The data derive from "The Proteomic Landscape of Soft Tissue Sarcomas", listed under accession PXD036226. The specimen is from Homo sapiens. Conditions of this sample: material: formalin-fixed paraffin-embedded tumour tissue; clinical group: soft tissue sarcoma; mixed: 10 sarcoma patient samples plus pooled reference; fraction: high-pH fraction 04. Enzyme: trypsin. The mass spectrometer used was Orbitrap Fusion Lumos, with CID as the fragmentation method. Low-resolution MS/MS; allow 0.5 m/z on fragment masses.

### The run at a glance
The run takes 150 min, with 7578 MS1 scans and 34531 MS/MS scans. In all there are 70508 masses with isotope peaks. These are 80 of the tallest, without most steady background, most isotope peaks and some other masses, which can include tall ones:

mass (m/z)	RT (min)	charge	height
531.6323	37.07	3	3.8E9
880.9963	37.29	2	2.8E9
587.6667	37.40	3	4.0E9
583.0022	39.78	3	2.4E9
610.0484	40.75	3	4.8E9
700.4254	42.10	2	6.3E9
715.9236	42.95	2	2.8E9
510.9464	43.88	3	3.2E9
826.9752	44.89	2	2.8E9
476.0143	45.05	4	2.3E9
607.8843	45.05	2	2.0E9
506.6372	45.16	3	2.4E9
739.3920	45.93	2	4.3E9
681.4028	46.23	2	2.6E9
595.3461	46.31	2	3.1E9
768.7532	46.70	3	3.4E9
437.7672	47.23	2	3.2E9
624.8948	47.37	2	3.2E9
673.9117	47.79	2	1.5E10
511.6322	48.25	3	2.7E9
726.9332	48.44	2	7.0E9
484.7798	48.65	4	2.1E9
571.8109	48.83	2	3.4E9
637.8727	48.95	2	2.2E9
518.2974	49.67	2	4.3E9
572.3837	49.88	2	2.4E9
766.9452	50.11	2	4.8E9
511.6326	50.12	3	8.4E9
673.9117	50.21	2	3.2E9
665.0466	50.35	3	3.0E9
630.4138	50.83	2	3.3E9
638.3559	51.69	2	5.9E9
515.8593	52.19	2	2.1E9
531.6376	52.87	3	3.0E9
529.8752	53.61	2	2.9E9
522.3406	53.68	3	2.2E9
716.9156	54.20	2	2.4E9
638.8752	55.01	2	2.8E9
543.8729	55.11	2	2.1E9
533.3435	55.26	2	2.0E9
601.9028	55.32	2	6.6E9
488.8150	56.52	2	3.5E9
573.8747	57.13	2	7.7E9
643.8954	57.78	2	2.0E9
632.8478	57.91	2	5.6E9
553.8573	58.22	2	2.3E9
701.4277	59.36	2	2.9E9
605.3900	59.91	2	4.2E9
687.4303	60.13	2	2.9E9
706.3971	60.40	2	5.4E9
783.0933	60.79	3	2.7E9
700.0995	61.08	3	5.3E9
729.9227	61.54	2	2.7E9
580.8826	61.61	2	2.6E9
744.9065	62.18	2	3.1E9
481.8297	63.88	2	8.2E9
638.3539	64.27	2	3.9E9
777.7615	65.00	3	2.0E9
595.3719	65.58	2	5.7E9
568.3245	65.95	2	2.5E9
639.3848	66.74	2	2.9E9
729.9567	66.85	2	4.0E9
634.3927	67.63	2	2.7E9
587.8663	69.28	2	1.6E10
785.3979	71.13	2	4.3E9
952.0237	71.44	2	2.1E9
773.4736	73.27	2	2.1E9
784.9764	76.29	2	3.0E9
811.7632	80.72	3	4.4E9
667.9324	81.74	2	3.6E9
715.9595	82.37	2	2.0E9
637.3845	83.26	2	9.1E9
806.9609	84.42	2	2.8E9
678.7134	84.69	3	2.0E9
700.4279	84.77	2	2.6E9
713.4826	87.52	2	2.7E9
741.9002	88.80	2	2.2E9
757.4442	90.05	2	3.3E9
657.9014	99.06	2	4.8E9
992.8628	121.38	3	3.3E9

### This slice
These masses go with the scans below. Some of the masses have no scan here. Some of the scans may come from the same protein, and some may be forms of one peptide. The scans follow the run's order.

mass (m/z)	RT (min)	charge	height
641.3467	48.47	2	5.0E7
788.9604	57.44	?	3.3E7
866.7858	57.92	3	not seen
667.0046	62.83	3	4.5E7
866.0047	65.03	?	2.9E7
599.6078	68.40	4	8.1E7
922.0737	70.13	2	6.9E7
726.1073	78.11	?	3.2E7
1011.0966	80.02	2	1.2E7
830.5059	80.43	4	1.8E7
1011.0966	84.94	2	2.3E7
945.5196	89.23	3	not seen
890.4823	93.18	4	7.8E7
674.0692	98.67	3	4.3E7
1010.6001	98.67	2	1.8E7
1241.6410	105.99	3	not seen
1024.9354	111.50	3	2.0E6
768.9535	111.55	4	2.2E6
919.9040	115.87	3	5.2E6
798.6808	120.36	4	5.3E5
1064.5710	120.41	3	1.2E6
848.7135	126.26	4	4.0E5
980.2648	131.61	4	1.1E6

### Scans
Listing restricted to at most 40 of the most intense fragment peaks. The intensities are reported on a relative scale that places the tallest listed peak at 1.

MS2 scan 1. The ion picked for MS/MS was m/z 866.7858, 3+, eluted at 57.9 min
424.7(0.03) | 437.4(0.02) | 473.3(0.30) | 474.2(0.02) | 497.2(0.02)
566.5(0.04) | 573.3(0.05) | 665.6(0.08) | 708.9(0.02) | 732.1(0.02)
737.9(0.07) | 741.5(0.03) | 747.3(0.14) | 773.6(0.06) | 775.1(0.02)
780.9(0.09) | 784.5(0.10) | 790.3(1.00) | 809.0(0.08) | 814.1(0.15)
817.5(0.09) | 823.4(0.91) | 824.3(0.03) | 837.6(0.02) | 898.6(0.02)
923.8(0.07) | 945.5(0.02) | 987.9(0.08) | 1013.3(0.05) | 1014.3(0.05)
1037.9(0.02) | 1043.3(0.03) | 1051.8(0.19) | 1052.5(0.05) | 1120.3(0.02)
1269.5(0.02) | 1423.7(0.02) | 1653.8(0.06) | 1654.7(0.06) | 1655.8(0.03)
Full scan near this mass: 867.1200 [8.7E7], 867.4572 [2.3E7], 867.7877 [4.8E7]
Fragment matches: 473.3 -> b6^2; 497.2 -> y4; 566.5 -> b8^2; 573.3 -> b3; 665.6 -> b10^2; 747.3 -> b18^3; 773.6 -> b12^2; 784.5 -> b19-NH3^3 or b19-H2O^3; 790.3 -> b19^3; 809.0 -> b13^2; 817.5 -> b20-NH3^3 or b20-H2O^3; 823.4 -> b20^3; 923.8 -> b15^2; 945.5 -> b6; 987.9 -> b16^2; 1051.8 -> b17^2; 1120.3 -> b18^2; 1269.5 -> y11; 1653.8 -> y15; 1654.7 -> y15 13C
Candidate peptides: {"[TMT6plex]-TIETRDGEVVSEATQQQHEVL": "99%"}
From: Desmin (DES, P17661)

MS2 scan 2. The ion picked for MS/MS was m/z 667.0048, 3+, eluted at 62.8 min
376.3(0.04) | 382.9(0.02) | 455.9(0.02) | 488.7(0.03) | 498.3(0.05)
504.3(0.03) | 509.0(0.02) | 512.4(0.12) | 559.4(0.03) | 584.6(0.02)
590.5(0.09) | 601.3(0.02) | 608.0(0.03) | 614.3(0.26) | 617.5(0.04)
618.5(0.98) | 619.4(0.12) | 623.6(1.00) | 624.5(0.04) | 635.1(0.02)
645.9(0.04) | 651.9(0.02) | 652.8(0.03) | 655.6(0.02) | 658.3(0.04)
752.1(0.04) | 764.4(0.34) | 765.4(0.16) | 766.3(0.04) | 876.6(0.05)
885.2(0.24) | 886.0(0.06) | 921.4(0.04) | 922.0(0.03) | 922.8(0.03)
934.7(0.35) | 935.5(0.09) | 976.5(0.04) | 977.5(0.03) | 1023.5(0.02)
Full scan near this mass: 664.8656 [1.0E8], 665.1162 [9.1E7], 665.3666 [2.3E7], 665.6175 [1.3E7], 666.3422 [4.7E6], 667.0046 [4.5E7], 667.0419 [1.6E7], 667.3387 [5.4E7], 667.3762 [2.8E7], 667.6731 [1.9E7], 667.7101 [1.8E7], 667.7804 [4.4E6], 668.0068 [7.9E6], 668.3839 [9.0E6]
Fragment matches: 509.0 -> b8^2; 559.4 -> b9^2; 614.3 -> b10-H2O^2; 623.6 -> b10^2; 752.1 -> b12^2; 885.2 -> b14^2; 934.7 -> b15^2
Candidate peptides: {"[TMT6plex]-DGEVVSEATQQ[Deamidated]QHEVL": "10%", "[TMT6plex]-DGEVVSEATQ[Deamidated]QQHEVL": "10%", "[TMT6plex]-DGEVVSEATQQQ[Deamidated]HEVL": "5%", "another sequence or form": "75%"}
From: Desmin (DES, P17661), if the peptide is right

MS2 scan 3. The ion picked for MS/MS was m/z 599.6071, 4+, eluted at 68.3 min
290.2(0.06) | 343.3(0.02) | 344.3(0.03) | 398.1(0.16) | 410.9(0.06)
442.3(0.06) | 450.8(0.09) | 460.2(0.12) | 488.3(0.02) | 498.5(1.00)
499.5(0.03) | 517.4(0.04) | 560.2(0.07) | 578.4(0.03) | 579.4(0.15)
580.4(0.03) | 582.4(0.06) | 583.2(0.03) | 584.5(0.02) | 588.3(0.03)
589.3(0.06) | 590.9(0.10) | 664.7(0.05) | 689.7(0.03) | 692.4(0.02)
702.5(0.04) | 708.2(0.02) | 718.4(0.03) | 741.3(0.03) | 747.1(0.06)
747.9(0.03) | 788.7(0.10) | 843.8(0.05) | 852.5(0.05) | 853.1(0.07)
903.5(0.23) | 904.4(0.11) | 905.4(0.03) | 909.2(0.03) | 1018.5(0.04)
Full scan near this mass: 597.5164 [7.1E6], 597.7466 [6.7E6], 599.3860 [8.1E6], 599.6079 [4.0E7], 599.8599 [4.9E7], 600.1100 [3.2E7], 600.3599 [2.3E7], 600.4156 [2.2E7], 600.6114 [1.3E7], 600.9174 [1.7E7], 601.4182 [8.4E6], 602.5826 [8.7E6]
Fragment matches: none made
Candidate peptides: unassigned

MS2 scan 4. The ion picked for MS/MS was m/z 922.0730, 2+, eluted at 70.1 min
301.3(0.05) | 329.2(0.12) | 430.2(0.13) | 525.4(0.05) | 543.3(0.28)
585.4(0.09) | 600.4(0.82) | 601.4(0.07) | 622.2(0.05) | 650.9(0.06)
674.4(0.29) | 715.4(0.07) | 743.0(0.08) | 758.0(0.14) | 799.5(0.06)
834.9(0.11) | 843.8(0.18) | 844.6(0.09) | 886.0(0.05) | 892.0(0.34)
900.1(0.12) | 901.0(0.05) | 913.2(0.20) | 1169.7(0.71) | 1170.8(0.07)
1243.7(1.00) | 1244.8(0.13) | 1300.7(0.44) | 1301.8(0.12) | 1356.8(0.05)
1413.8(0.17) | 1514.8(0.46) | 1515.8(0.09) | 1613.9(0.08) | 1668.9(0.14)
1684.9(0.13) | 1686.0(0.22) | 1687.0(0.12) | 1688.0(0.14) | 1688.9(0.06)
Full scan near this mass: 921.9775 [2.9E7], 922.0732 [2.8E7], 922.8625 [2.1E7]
Fragment matches: 301.3 -> a1; 329.2 -> b1; 430.2 -> b2; 525.4 -> b3-H2O; 543.3 -> b3; 585.4 -> y8^2; 600.4 -> y5; 601.4 -> y5 13C; 650.9 -> y9^2; 674.4 -> b4; 715.4 -> y6; 743.0 -> b9^2; 758.0 -> y11^2; 799.5 -> b10^2; 834.9 -> b11^2; 913.2 -> parent-H2O^2; 1169.7 -> y8; 1170.8 -> y8 13C; 1243.7 -> b7; 1244.8 -> b7 13C; 1300.7 -> y9; 1301.8 -> y9 13C; 1356.8 -> b8; 1413.8 -> y10; 1514.8 -> y11; 1515.8 -> y11 13C; 1668.9 -> b11
Candidate peptides: {"[TMT6plex]-VTIMPK[TMT6plex]DIQLAR": "99%"}
From: Histone H3.3 (H3-3A, P84243) (or a close relative)

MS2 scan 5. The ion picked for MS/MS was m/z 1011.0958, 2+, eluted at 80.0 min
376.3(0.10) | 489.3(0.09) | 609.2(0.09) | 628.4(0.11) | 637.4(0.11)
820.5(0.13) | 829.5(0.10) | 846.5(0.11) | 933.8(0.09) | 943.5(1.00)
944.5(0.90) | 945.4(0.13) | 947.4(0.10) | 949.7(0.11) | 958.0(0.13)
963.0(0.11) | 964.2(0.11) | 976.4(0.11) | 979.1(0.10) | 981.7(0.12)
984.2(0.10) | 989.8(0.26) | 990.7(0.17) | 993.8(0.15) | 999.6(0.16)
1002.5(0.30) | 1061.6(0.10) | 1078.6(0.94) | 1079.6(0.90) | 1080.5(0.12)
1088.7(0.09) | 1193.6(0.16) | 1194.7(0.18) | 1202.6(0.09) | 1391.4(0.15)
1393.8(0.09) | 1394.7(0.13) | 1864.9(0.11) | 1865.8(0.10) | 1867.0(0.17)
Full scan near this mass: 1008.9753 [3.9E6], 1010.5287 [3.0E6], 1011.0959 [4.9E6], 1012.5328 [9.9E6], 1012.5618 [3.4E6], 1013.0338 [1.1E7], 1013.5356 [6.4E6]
Fragment matches: 376.3 -> y1; 489.3 -> y2; 628.4 -> b3; 820.5 -> y5; 943.5 -> b6; 949.7 -> y6; 1002.5 -> parent-H2O^2; 1061.6 -> y7-NH3; 1078.6 -> y7; 1193.6 -> y8; 1393.8 -> y10
Candidate peptides: {"[TMT6plex]-RIESLN[Deamidated]EEIAFLK[TMT6plex]": "99%"}
From: Desmin (DES, P17661)

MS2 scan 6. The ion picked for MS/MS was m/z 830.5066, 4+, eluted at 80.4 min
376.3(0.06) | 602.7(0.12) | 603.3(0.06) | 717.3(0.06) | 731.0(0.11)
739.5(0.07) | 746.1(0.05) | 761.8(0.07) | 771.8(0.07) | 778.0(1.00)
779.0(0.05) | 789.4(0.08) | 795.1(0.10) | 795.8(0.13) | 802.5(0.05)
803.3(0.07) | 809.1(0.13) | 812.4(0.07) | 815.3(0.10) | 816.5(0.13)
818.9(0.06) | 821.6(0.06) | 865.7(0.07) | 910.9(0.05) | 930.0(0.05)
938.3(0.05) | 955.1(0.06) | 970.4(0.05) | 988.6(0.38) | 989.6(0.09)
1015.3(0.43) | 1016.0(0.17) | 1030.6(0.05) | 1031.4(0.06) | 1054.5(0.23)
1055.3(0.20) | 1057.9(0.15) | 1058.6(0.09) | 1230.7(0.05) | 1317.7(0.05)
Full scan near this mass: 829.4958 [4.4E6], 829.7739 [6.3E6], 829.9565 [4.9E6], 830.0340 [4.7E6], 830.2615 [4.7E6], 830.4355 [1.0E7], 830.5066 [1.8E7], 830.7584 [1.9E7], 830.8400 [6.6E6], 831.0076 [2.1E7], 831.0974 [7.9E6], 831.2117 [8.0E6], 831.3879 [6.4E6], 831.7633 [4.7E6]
Fragment matches: 376.3 -> y1; 602.7 -> b7^2; 731.0 -> y9^2; 778.0 -> b15^3; 795.8 -> y10^2; 809.1 -> b11^2; 816.5 -> y5; 865.7 -> b12^2; 930.0 -> b13^2; 955.1 -> y20^3; 988.6 -> y7; 989.6 -> y7 13C; 1057.9 -> y15^2
Candidate peptides: {"[TMT6plex]-QVASMTK[TMT6plex]PTTIIEK[TMT6plex]N[Deamidated]GDILTLK[TMT6plex]": "95%"}
From: Fatty acid-binding protein, heart (FABP3, P05413)

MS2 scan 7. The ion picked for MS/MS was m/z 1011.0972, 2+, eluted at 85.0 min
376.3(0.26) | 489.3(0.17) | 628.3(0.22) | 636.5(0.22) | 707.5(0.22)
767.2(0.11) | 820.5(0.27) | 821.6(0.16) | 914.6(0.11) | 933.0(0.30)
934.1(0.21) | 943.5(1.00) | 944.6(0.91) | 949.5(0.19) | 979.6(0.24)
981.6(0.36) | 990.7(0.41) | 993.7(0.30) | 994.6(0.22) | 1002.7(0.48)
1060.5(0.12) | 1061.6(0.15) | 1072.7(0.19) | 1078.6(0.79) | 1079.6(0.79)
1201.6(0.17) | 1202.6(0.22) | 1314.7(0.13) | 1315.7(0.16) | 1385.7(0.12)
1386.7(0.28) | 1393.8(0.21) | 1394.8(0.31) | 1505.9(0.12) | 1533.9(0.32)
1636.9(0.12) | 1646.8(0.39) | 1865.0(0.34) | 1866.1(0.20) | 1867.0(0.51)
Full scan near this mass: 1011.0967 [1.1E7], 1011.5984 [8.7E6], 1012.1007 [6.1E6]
Same precursor as scan 5, but 5 min later. Shared peaks include scan 5's b3, b6, y1, y2, y5, y6, y7 and y10.
Fragment matches: 376.3 -> y1; 489.3 -> y2; 628.3 -> b3; 636.5 -> y3; 707.5 -> y4; 820.5 -> y5; 821.6 -> y5 13C; 943.5 -> b6; 949.5 -> y6; 1060.5 -> y7-H2O; 1061.6 -> y7-NH3; 1072.7 -> b7; 1078.6 -> y7; 1201.6 -> b8; 1314.7 -> b9; 1385.7 -> b10; 1393.8 -> y10; 1505.9 -> y11-NH3
Candidate peptides: {"[TMT6plex]-RIESLN[Deamidated]EEIAFLK[TMT6plex]": "99%"}
From: Desmin (DES, P17661)

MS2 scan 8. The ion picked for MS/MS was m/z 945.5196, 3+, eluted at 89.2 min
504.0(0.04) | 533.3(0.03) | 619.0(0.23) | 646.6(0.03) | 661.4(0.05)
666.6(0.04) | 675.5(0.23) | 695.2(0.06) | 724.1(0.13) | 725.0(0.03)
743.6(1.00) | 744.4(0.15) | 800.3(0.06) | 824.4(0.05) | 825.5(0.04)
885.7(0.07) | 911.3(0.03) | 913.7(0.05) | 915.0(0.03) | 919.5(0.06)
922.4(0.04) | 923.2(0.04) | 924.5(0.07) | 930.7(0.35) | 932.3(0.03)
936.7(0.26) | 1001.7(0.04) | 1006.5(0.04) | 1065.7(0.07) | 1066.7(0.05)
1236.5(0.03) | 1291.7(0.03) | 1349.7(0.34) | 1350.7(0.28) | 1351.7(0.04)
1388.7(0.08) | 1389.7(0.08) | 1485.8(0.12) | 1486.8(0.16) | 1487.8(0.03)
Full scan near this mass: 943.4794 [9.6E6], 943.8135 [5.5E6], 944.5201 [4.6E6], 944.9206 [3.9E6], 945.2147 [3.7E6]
Fragment matches: 533.3 -> y7^2; 619.0 -> b8^2; 646.6 -> y9^2; 675.5 -> b9^2; 724.1 -> b10^2; 743.6 -> y11^2; 824.4 -> b4; 885.7 -> b13^2; 1236.5 -> b8; 1291.7 -> y9; 1349.7 -> b9; 1350.7 -> b9 13C; 1388.7 -> y10; 1389.7 -> y10 13C; 1485.8 -> y11
Candidate peptides: {"[TMT6plex]-FYFHPISDLPPPEPYVQTTK[TMT6plex]": "90%"}
From: WAS/WASL-interacting protein family member 1 (WIPF1, O43516)

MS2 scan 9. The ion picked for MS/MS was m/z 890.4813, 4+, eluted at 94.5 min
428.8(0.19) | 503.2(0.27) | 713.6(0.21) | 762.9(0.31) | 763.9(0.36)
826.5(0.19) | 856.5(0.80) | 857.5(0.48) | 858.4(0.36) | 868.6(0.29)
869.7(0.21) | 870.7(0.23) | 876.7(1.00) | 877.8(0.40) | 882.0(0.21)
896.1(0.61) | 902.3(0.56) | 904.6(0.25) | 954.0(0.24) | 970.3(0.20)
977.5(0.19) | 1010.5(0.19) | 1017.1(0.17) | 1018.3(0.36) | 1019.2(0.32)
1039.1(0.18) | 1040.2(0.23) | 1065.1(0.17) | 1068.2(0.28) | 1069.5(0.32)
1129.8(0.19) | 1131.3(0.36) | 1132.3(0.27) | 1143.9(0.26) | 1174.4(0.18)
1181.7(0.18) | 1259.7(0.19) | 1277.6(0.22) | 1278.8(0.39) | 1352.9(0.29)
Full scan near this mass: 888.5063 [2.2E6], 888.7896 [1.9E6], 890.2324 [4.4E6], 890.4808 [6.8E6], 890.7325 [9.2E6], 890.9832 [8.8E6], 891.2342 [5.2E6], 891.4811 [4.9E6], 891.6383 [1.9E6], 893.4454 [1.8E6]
Fragment matches: 428.8 -> y8^2; 713.6 -> b10^2; 856.5 -> y8; 857.5 -> y8 13C; 876.7 -> b13^2; 954.0 -> y15^2; 1129.8 -> b17^2; 1131.3 -> y18^2; 1259.7 -> y20^2
Candidate peptides: {"[TMT6plex]-ELQAQLQEQQVQVEMDMSK[TMT6plex]PDLTAALR via the M+1 peak": "35%", "another sequence or form": "65%"}
From: Desmin (DES, P17661), if the peptide is right

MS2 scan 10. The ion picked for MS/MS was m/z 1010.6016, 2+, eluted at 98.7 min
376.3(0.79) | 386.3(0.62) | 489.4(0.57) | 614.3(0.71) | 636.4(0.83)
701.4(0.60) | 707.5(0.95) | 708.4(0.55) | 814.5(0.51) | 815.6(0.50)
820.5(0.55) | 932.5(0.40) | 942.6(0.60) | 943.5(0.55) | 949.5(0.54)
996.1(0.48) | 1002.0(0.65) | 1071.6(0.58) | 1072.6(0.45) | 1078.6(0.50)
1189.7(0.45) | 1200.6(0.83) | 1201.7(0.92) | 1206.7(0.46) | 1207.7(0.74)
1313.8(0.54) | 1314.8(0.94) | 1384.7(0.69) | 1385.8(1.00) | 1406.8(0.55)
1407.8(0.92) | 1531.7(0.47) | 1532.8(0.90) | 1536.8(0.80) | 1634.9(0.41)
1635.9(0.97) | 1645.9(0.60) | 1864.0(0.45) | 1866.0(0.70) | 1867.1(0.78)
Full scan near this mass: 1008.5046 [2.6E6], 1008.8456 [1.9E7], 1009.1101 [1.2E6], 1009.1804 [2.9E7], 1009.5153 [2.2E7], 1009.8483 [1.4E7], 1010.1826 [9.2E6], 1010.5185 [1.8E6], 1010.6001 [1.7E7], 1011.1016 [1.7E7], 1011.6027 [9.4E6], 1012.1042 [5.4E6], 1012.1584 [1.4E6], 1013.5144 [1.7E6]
Against scan 5, the neutral mass is about 0.99 Da lighter. Shared peaks include scan 5's y1, y2, y5, y6 and y7.
Fragment matches: 376.3 -> y1; 386.3 -> b1; 489.4 -> y2; 636.4 -> y3; 707.5 -> y4; 708.4 -> y4 13C; 820.5 -> y5; 942.6 -> b6; 949.5 -> y6; 1071.6 -> b7; 1072.6 -> b7 13C; 1078.6 -> y7; 1200.6 -> b8; 1313.8 -> b9; 1384.7 -> b10; 1531.7 -> b11; 1634.9 -> y12
Candidate peptides: {"[TMT6plex]-RIESLNEEIAFLK[TMT6plex]": "99%"}
From: Desmin (DES, P17661)

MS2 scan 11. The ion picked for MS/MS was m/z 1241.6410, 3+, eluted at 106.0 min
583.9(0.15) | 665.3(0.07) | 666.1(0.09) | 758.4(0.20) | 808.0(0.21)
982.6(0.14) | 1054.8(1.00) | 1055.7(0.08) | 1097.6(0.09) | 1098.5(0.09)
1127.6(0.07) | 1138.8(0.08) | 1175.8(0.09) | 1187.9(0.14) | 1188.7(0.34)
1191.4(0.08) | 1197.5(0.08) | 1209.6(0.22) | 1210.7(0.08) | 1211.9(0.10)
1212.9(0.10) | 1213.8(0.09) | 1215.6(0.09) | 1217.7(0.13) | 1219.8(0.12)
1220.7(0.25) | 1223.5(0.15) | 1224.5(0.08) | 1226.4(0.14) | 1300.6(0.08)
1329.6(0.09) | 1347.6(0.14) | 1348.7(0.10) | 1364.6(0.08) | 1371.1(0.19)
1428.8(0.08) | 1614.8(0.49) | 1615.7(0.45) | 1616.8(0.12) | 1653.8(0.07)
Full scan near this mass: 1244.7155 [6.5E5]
Fragment matches: 665.3 -> b9-H2O^2; 758.4 -> b11^2; 808.0 -> y15^2 or b12^2; 982.6 -> y9; 1054.8 -> y19^2 or b16^2; 1097.6 -> y10 or b7; 1127.6 -> y30^3; 1138.8 -> b18-H2O^2; 1187.9 -> y22^2; 1329.6 -> b9-H2O; 1347.6 -> b9; 1348.7 -> b9 13C; 1371.1 -> b22^2; 1428.8 -> y13; 1614.8 -> y15 or b12
Candidate peptides: {"[TMT6plex]-IHC[Carbamidomethyl]NITESYPAVPPIWSVESDDPNLAAVLER via the M+1 peak": "75%", "another sequence or form": "25%"}
From: Ubiquitin-conjugating enzyme E2 Q1 (UBE2Q1, Q7Z7E8), if the peptide is right

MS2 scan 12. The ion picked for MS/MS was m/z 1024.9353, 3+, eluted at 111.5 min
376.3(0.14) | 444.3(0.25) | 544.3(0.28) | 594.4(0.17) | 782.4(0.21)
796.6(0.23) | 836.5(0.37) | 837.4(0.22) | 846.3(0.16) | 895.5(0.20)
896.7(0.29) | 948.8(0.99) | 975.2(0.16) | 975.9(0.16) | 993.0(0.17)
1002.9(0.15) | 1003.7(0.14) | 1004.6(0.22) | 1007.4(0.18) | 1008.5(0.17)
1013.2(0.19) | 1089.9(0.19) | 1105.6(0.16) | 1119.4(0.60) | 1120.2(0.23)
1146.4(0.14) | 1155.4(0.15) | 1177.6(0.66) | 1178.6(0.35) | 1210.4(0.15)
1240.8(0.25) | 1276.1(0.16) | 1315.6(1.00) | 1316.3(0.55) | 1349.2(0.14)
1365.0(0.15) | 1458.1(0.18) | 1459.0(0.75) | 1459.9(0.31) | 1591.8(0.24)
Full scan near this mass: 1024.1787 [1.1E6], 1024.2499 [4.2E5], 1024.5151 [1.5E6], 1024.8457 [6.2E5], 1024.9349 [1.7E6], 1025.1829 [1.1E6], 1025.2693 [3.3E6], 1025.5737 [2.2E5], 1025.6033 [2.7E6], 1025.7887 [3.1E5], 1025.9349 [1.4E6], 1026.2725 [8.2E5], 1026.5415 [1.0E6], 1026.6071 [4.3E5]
Fragment matches: 376.3 -> y1; 444.3 -> b2; 594.4 -> y3; 782.4 -> b6; 796.6 -> y10^2; 836.5 -> y5; 837.4 -> y5 13C; 846.3 -> y11^2; 895.5 -> b7; 896.7 -> y12^2; 948.8 -> b14^2; 1089.9 -> y15^2; 1119.4 -> b17^2; 1146.4 -> y16^2; 1177.6 -> y8; 1178.6 -> y8 13C; 1210.4 -> y18^2; 1276.1 -> b20^2; 1315.6 -> y20^2; 1349.2 -> b21^2; 1365.0 -> y21^2; 1591.8 -> y10
Candidate peptides: {"[TMT6plex]-DVPIGAIIC[Carbamidomethyl]ITVGK[TMT6plex]PEDIEAFK[TMT6plex]": "99%"}
From: Dihydrolipoyllysine-residue acetyltransferase component of pyruvate dehydrogenase complex, mitochondrial (DLAT, P10515)

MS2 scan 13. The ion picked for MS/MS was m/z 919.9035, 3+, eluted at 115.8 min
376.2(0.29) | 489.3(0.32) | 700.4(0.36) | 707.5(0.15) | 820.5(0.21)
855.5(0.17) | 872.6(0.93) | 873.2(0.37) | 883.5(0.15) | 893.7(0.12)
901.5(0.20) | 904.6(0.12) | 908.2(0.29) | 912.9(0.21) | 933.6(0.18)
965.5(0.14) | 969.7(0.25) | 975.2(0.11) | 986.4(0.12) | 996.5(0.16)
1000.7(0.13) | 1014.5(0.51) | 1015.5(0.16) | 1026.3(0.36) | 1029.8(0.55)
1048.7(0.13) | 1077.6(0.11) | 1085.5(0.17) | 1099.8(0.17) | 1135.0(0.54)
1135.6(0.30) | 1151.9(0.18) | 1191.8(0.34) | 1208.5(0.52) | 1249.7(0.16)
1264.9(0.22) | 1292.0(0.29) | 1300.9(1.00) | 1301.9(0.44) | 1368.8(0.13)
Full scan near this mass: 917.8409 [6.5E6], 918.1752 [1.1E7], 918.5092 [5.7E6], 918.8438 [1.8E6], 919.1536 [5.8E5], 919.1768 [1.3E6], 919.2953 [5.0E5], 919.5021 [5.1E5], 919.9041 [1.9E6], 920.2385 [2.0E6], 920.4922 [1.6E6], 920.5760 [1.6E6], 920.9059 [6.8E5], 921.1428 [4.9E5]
Fragment matches: none made
Candidate peptides: unassigned

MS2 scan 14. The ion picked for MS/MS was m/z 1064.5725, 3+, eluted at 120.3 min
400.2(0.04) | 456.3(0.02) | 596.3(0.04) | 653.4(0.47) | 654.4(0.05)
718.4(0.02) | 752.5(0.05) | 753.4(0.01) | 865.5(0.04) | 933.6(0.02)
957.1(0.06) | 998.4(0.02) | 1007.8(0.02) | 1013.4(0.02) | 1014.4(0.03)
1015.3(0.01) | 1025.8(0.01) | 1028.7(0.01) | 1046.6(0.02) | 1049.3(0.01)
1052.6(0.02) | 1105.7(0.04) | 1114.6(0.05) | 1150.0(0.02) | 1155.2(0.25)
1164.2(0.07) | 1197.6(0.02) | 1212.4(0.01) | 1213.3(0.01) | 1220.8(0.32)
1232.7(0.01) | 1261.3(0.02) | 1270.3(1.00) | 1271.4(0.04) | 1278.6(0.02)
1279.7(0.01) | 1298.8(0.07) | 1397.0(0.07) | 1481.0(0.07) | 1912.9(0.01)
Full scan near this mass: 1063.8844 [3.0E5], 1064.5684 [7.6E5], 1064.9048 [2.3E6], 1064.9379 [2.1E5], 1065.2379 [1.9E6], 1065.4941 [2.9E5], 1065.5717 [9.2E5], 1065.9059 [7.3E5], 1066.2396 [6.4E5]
Fragment matches: 400.2 -> y4; 456.3 -> b2; 596.3 -> y6; 653.4 -> y7; 654.4 -> y7 13C; 718.4 -> b4; 752.5 -> y8; 753.4 -> y8 13C; 865.5 -> y9; 933.6 -> b7; 957.1 -> b15^2; 1105.7 -> b18-H2O^2; 1114.6 -> b18^2; 1155.2 -> b19-H2O^2; 1164.2 -> b19^2; 1220.8 -> b20^2; 1261.3 -> b21-H2O^2; 1270.3 -> b21^2; 1278.6 -> b10; 1298.8 -> b22^2; 1397.0 -> b24^2; 1481.0 -> b26^2; 1912.9 -> b15
Candidate peptides: {"[TMT6plex]-IIYVGSAESEEYDQVLDSVLVGPVPAGR": "90%"}
From: Histone chaperone ASF1A (ASF1A, Q9Y294)

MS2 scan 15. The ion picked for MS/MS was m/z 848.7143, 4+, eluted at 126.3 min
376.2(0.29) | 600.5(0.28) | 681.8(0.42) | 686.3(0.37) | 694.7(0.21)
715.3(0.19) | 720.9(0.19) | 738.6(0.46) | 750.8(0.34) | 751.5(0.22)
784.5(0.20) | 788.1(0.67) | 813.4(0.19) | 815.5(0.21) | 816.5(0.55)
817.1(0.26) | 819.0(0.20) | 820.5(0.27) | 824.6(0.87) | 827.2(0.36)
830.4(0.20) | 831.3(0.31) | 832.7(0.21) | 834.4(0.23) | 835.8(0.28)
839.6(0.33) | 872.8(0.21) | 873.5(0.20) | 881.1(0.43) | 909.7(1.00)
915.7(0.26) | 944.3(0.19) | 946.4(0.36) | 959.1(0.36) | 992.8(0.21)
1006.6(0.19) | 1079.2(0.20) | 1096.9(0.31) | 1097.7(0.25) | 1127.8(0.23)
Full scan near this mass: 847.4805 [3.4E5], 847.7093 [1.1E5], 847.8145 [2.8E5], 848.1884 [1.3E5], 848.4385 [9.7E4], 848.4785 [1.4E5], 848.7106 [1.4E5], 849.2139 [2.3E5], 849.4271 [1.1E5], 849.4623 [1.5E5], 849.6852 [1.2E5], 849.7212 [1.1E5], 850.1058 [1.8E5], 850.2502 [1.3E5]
Fragment matches: 376.2 -> y1; 686.3 -> y10^2; 788.1 -> b13^2; 813.4 -> a6; 816.5 -> b14^2; 873.5 -> b15^2; 881.1 -> y13^2; 909.7 -> y14^2; 946.4 -> b16^2; 959.1 -> y15^2; 1096.9 -> y17^2
Candidate peptides: {"[TMT6plex]-IGALQEASEAYLVGLFEDTNLC[Carbamidomethyl]AIHAK[TMT6plex]": "90%"}
From: Histone H3.3 (H3-3A, P84243)

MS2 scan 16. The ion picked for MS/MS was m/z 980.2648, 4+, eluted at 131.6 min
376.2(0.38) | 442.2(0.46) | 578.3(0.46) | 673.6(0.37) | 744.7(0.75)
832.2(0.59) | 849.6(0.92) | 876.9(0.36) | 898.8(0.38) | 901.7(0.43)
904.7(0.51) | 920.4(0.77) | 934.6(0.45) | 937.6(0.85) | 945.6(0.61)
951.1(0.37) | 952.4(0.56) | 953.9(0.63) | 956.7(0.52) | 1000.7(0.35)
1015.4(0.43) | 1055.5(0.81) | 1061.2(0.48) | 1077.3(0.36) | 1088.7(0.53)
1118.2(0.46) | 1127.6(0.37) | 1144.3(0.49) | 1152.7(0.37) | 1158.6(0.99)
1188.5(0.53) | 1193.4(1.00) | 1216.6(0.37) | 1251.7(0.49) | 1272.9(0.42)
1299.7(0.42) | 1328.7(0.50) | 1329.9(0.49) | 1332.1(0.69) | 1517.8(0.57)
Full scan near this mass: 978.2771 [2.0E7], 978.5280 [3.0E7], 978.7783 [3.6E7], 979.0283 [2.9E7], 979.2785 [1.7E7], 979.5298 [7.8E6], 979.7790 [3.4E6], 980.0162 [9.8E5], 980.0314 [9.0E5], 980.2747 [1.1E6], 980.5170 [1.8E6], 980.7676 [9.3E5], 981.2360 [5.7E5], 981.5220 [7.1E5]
Fragment matches: 376.2 -> y1; 901.7 -> y22^3; 1088.7 -> b9; 1216.6 -> b10; 1251.7 -> y20^2; 1332.1 -> b23^2
Candidate peptides: {"[TMT6plex]-FQSAAIGALQEASEAYLVGLFEDTNLC[Carbamidomethyl]AIHAK[TMT6plex] plus a sodium ion in place of a proton (+21.982 Da), site not determined": "30%", "another sequence or form": "70%"}
From: Histone H3.3 (H3-3A, P84243), if the peptide is right

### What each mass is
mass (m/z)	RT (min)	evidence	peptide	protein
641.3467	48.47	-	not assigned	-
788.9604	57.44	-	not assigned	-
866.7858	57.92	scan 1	[TMT6plex]-TIETRDGEVVSEATQQQHEVL	DES
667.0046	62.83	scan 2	[TMT6plex]-DGEVVSEATQQ[Deamidated]QHEVL (only a guess)	DES, if the peptide is right
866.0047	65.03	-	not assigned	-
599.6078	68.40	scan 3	not assigned	-
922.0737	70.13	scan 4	[TMT6plex]-VTIMPK[TMT6plex]DIQLAR	H3-3A (or a close relative)
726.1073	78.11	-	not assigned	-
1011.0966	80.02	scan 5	[TMT6plex]-RIESLN[Deamidated]EEIAFLK[TMT6plex]	DES
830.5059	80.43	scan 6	[TMT6plex]-QVASMTK[TMT6plex]PTTIIEK[TMT6plex]N[Deamidated]GDILTLK[TMT6plex]	FABP3
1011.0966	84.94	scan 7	[TMT6plex]-RIESLN[Deamidated]EEIAFLK[TMT6plex]	DES
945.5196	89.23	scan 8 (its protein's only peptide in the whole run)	[TMT6plex]-FYFHPISDLPPPEPYVQTTK[TMT6plex]	WIPF1 (rests on one peptide)
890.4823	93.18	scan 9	[TMT6plex]-ELQAQLQEQQVQVEMDMSK[TMT6plex]PDLTAALR via the M+1 peak (only a guess)	DES, if the peptide is right
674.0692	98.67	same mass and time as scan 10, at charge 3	[TMT6plex]-RIESLNEEIAFLK[TMT6plex]	DES
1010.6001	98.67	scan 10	[TMT6plex]-RIESLNEEIAFLK[TMT6plex]	DES
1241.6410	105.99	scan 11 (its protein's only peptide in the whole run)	[TMT6plex]-IHC[Carbamidomethyl]NITESYPAVPPIWSVESDDPNLAAVLER via the M+1 peak (uncertain)	UBE2Q1, if the peptide is right (rests on one peptide)
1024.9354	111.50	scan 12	[TMT6plex]-DVPIGAIIC[Carbamidomethyl]ITVGK[TMT6plex]PEDIEAFK[TMT6plex]	DLAT
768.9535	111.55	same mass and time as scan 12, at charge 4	[TMT6plex]-DVPIGAIIC[Carbamidomethyl]ITVGK[TMT6plex]PEDIEAFK[TMT6plex]	DLAT
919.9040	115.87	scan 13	not assigned	-
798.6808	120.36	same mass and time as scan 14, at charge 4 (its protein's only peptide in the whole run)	[TMT6plex]-IIYVGSAESEEYDQVLDSVLVGPVPAGR	ASF1A (rests on one peptide)
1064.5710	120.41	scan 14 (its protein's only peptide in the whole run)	[TMT6plex]-IIYVGSAESEEYDQVLDSVLVGPVPAGR	ASF1A (rests on one peptide)
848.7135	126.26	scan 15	[TMT6plex]-IGALQEASEAYLVGLFEDTNLC[Carbamidomethyl]AIHAK[TMT6plex]	H3-3A
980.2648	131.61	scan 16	[TMT6plex]-FQSAAIGALQEASEAYLVGLFEDTNLC[Carbamidomethyl]AIHAK[TMT6plex], carrying a sodium ion in place of a proton (+21.982 Da) at an undetermined site (only a guess)	H3-3A, if the peptide is right

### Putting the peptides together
- Scans 1, 5, 7 and 10: 2 peptides of Desmin (DES, P17661). These scans cover residues 228-240 and 450-470 of its 470 residues. Scans 2 and 9 may belong here too.
- Scans 4 and 15: 2 peptides of Histone H3.3 (H3-3A, P84243). These scans cover residues 90-116 and 118-129 of its 136 residues. 1 of the peptides could also come from a close relative. Scan 16 may belong here too.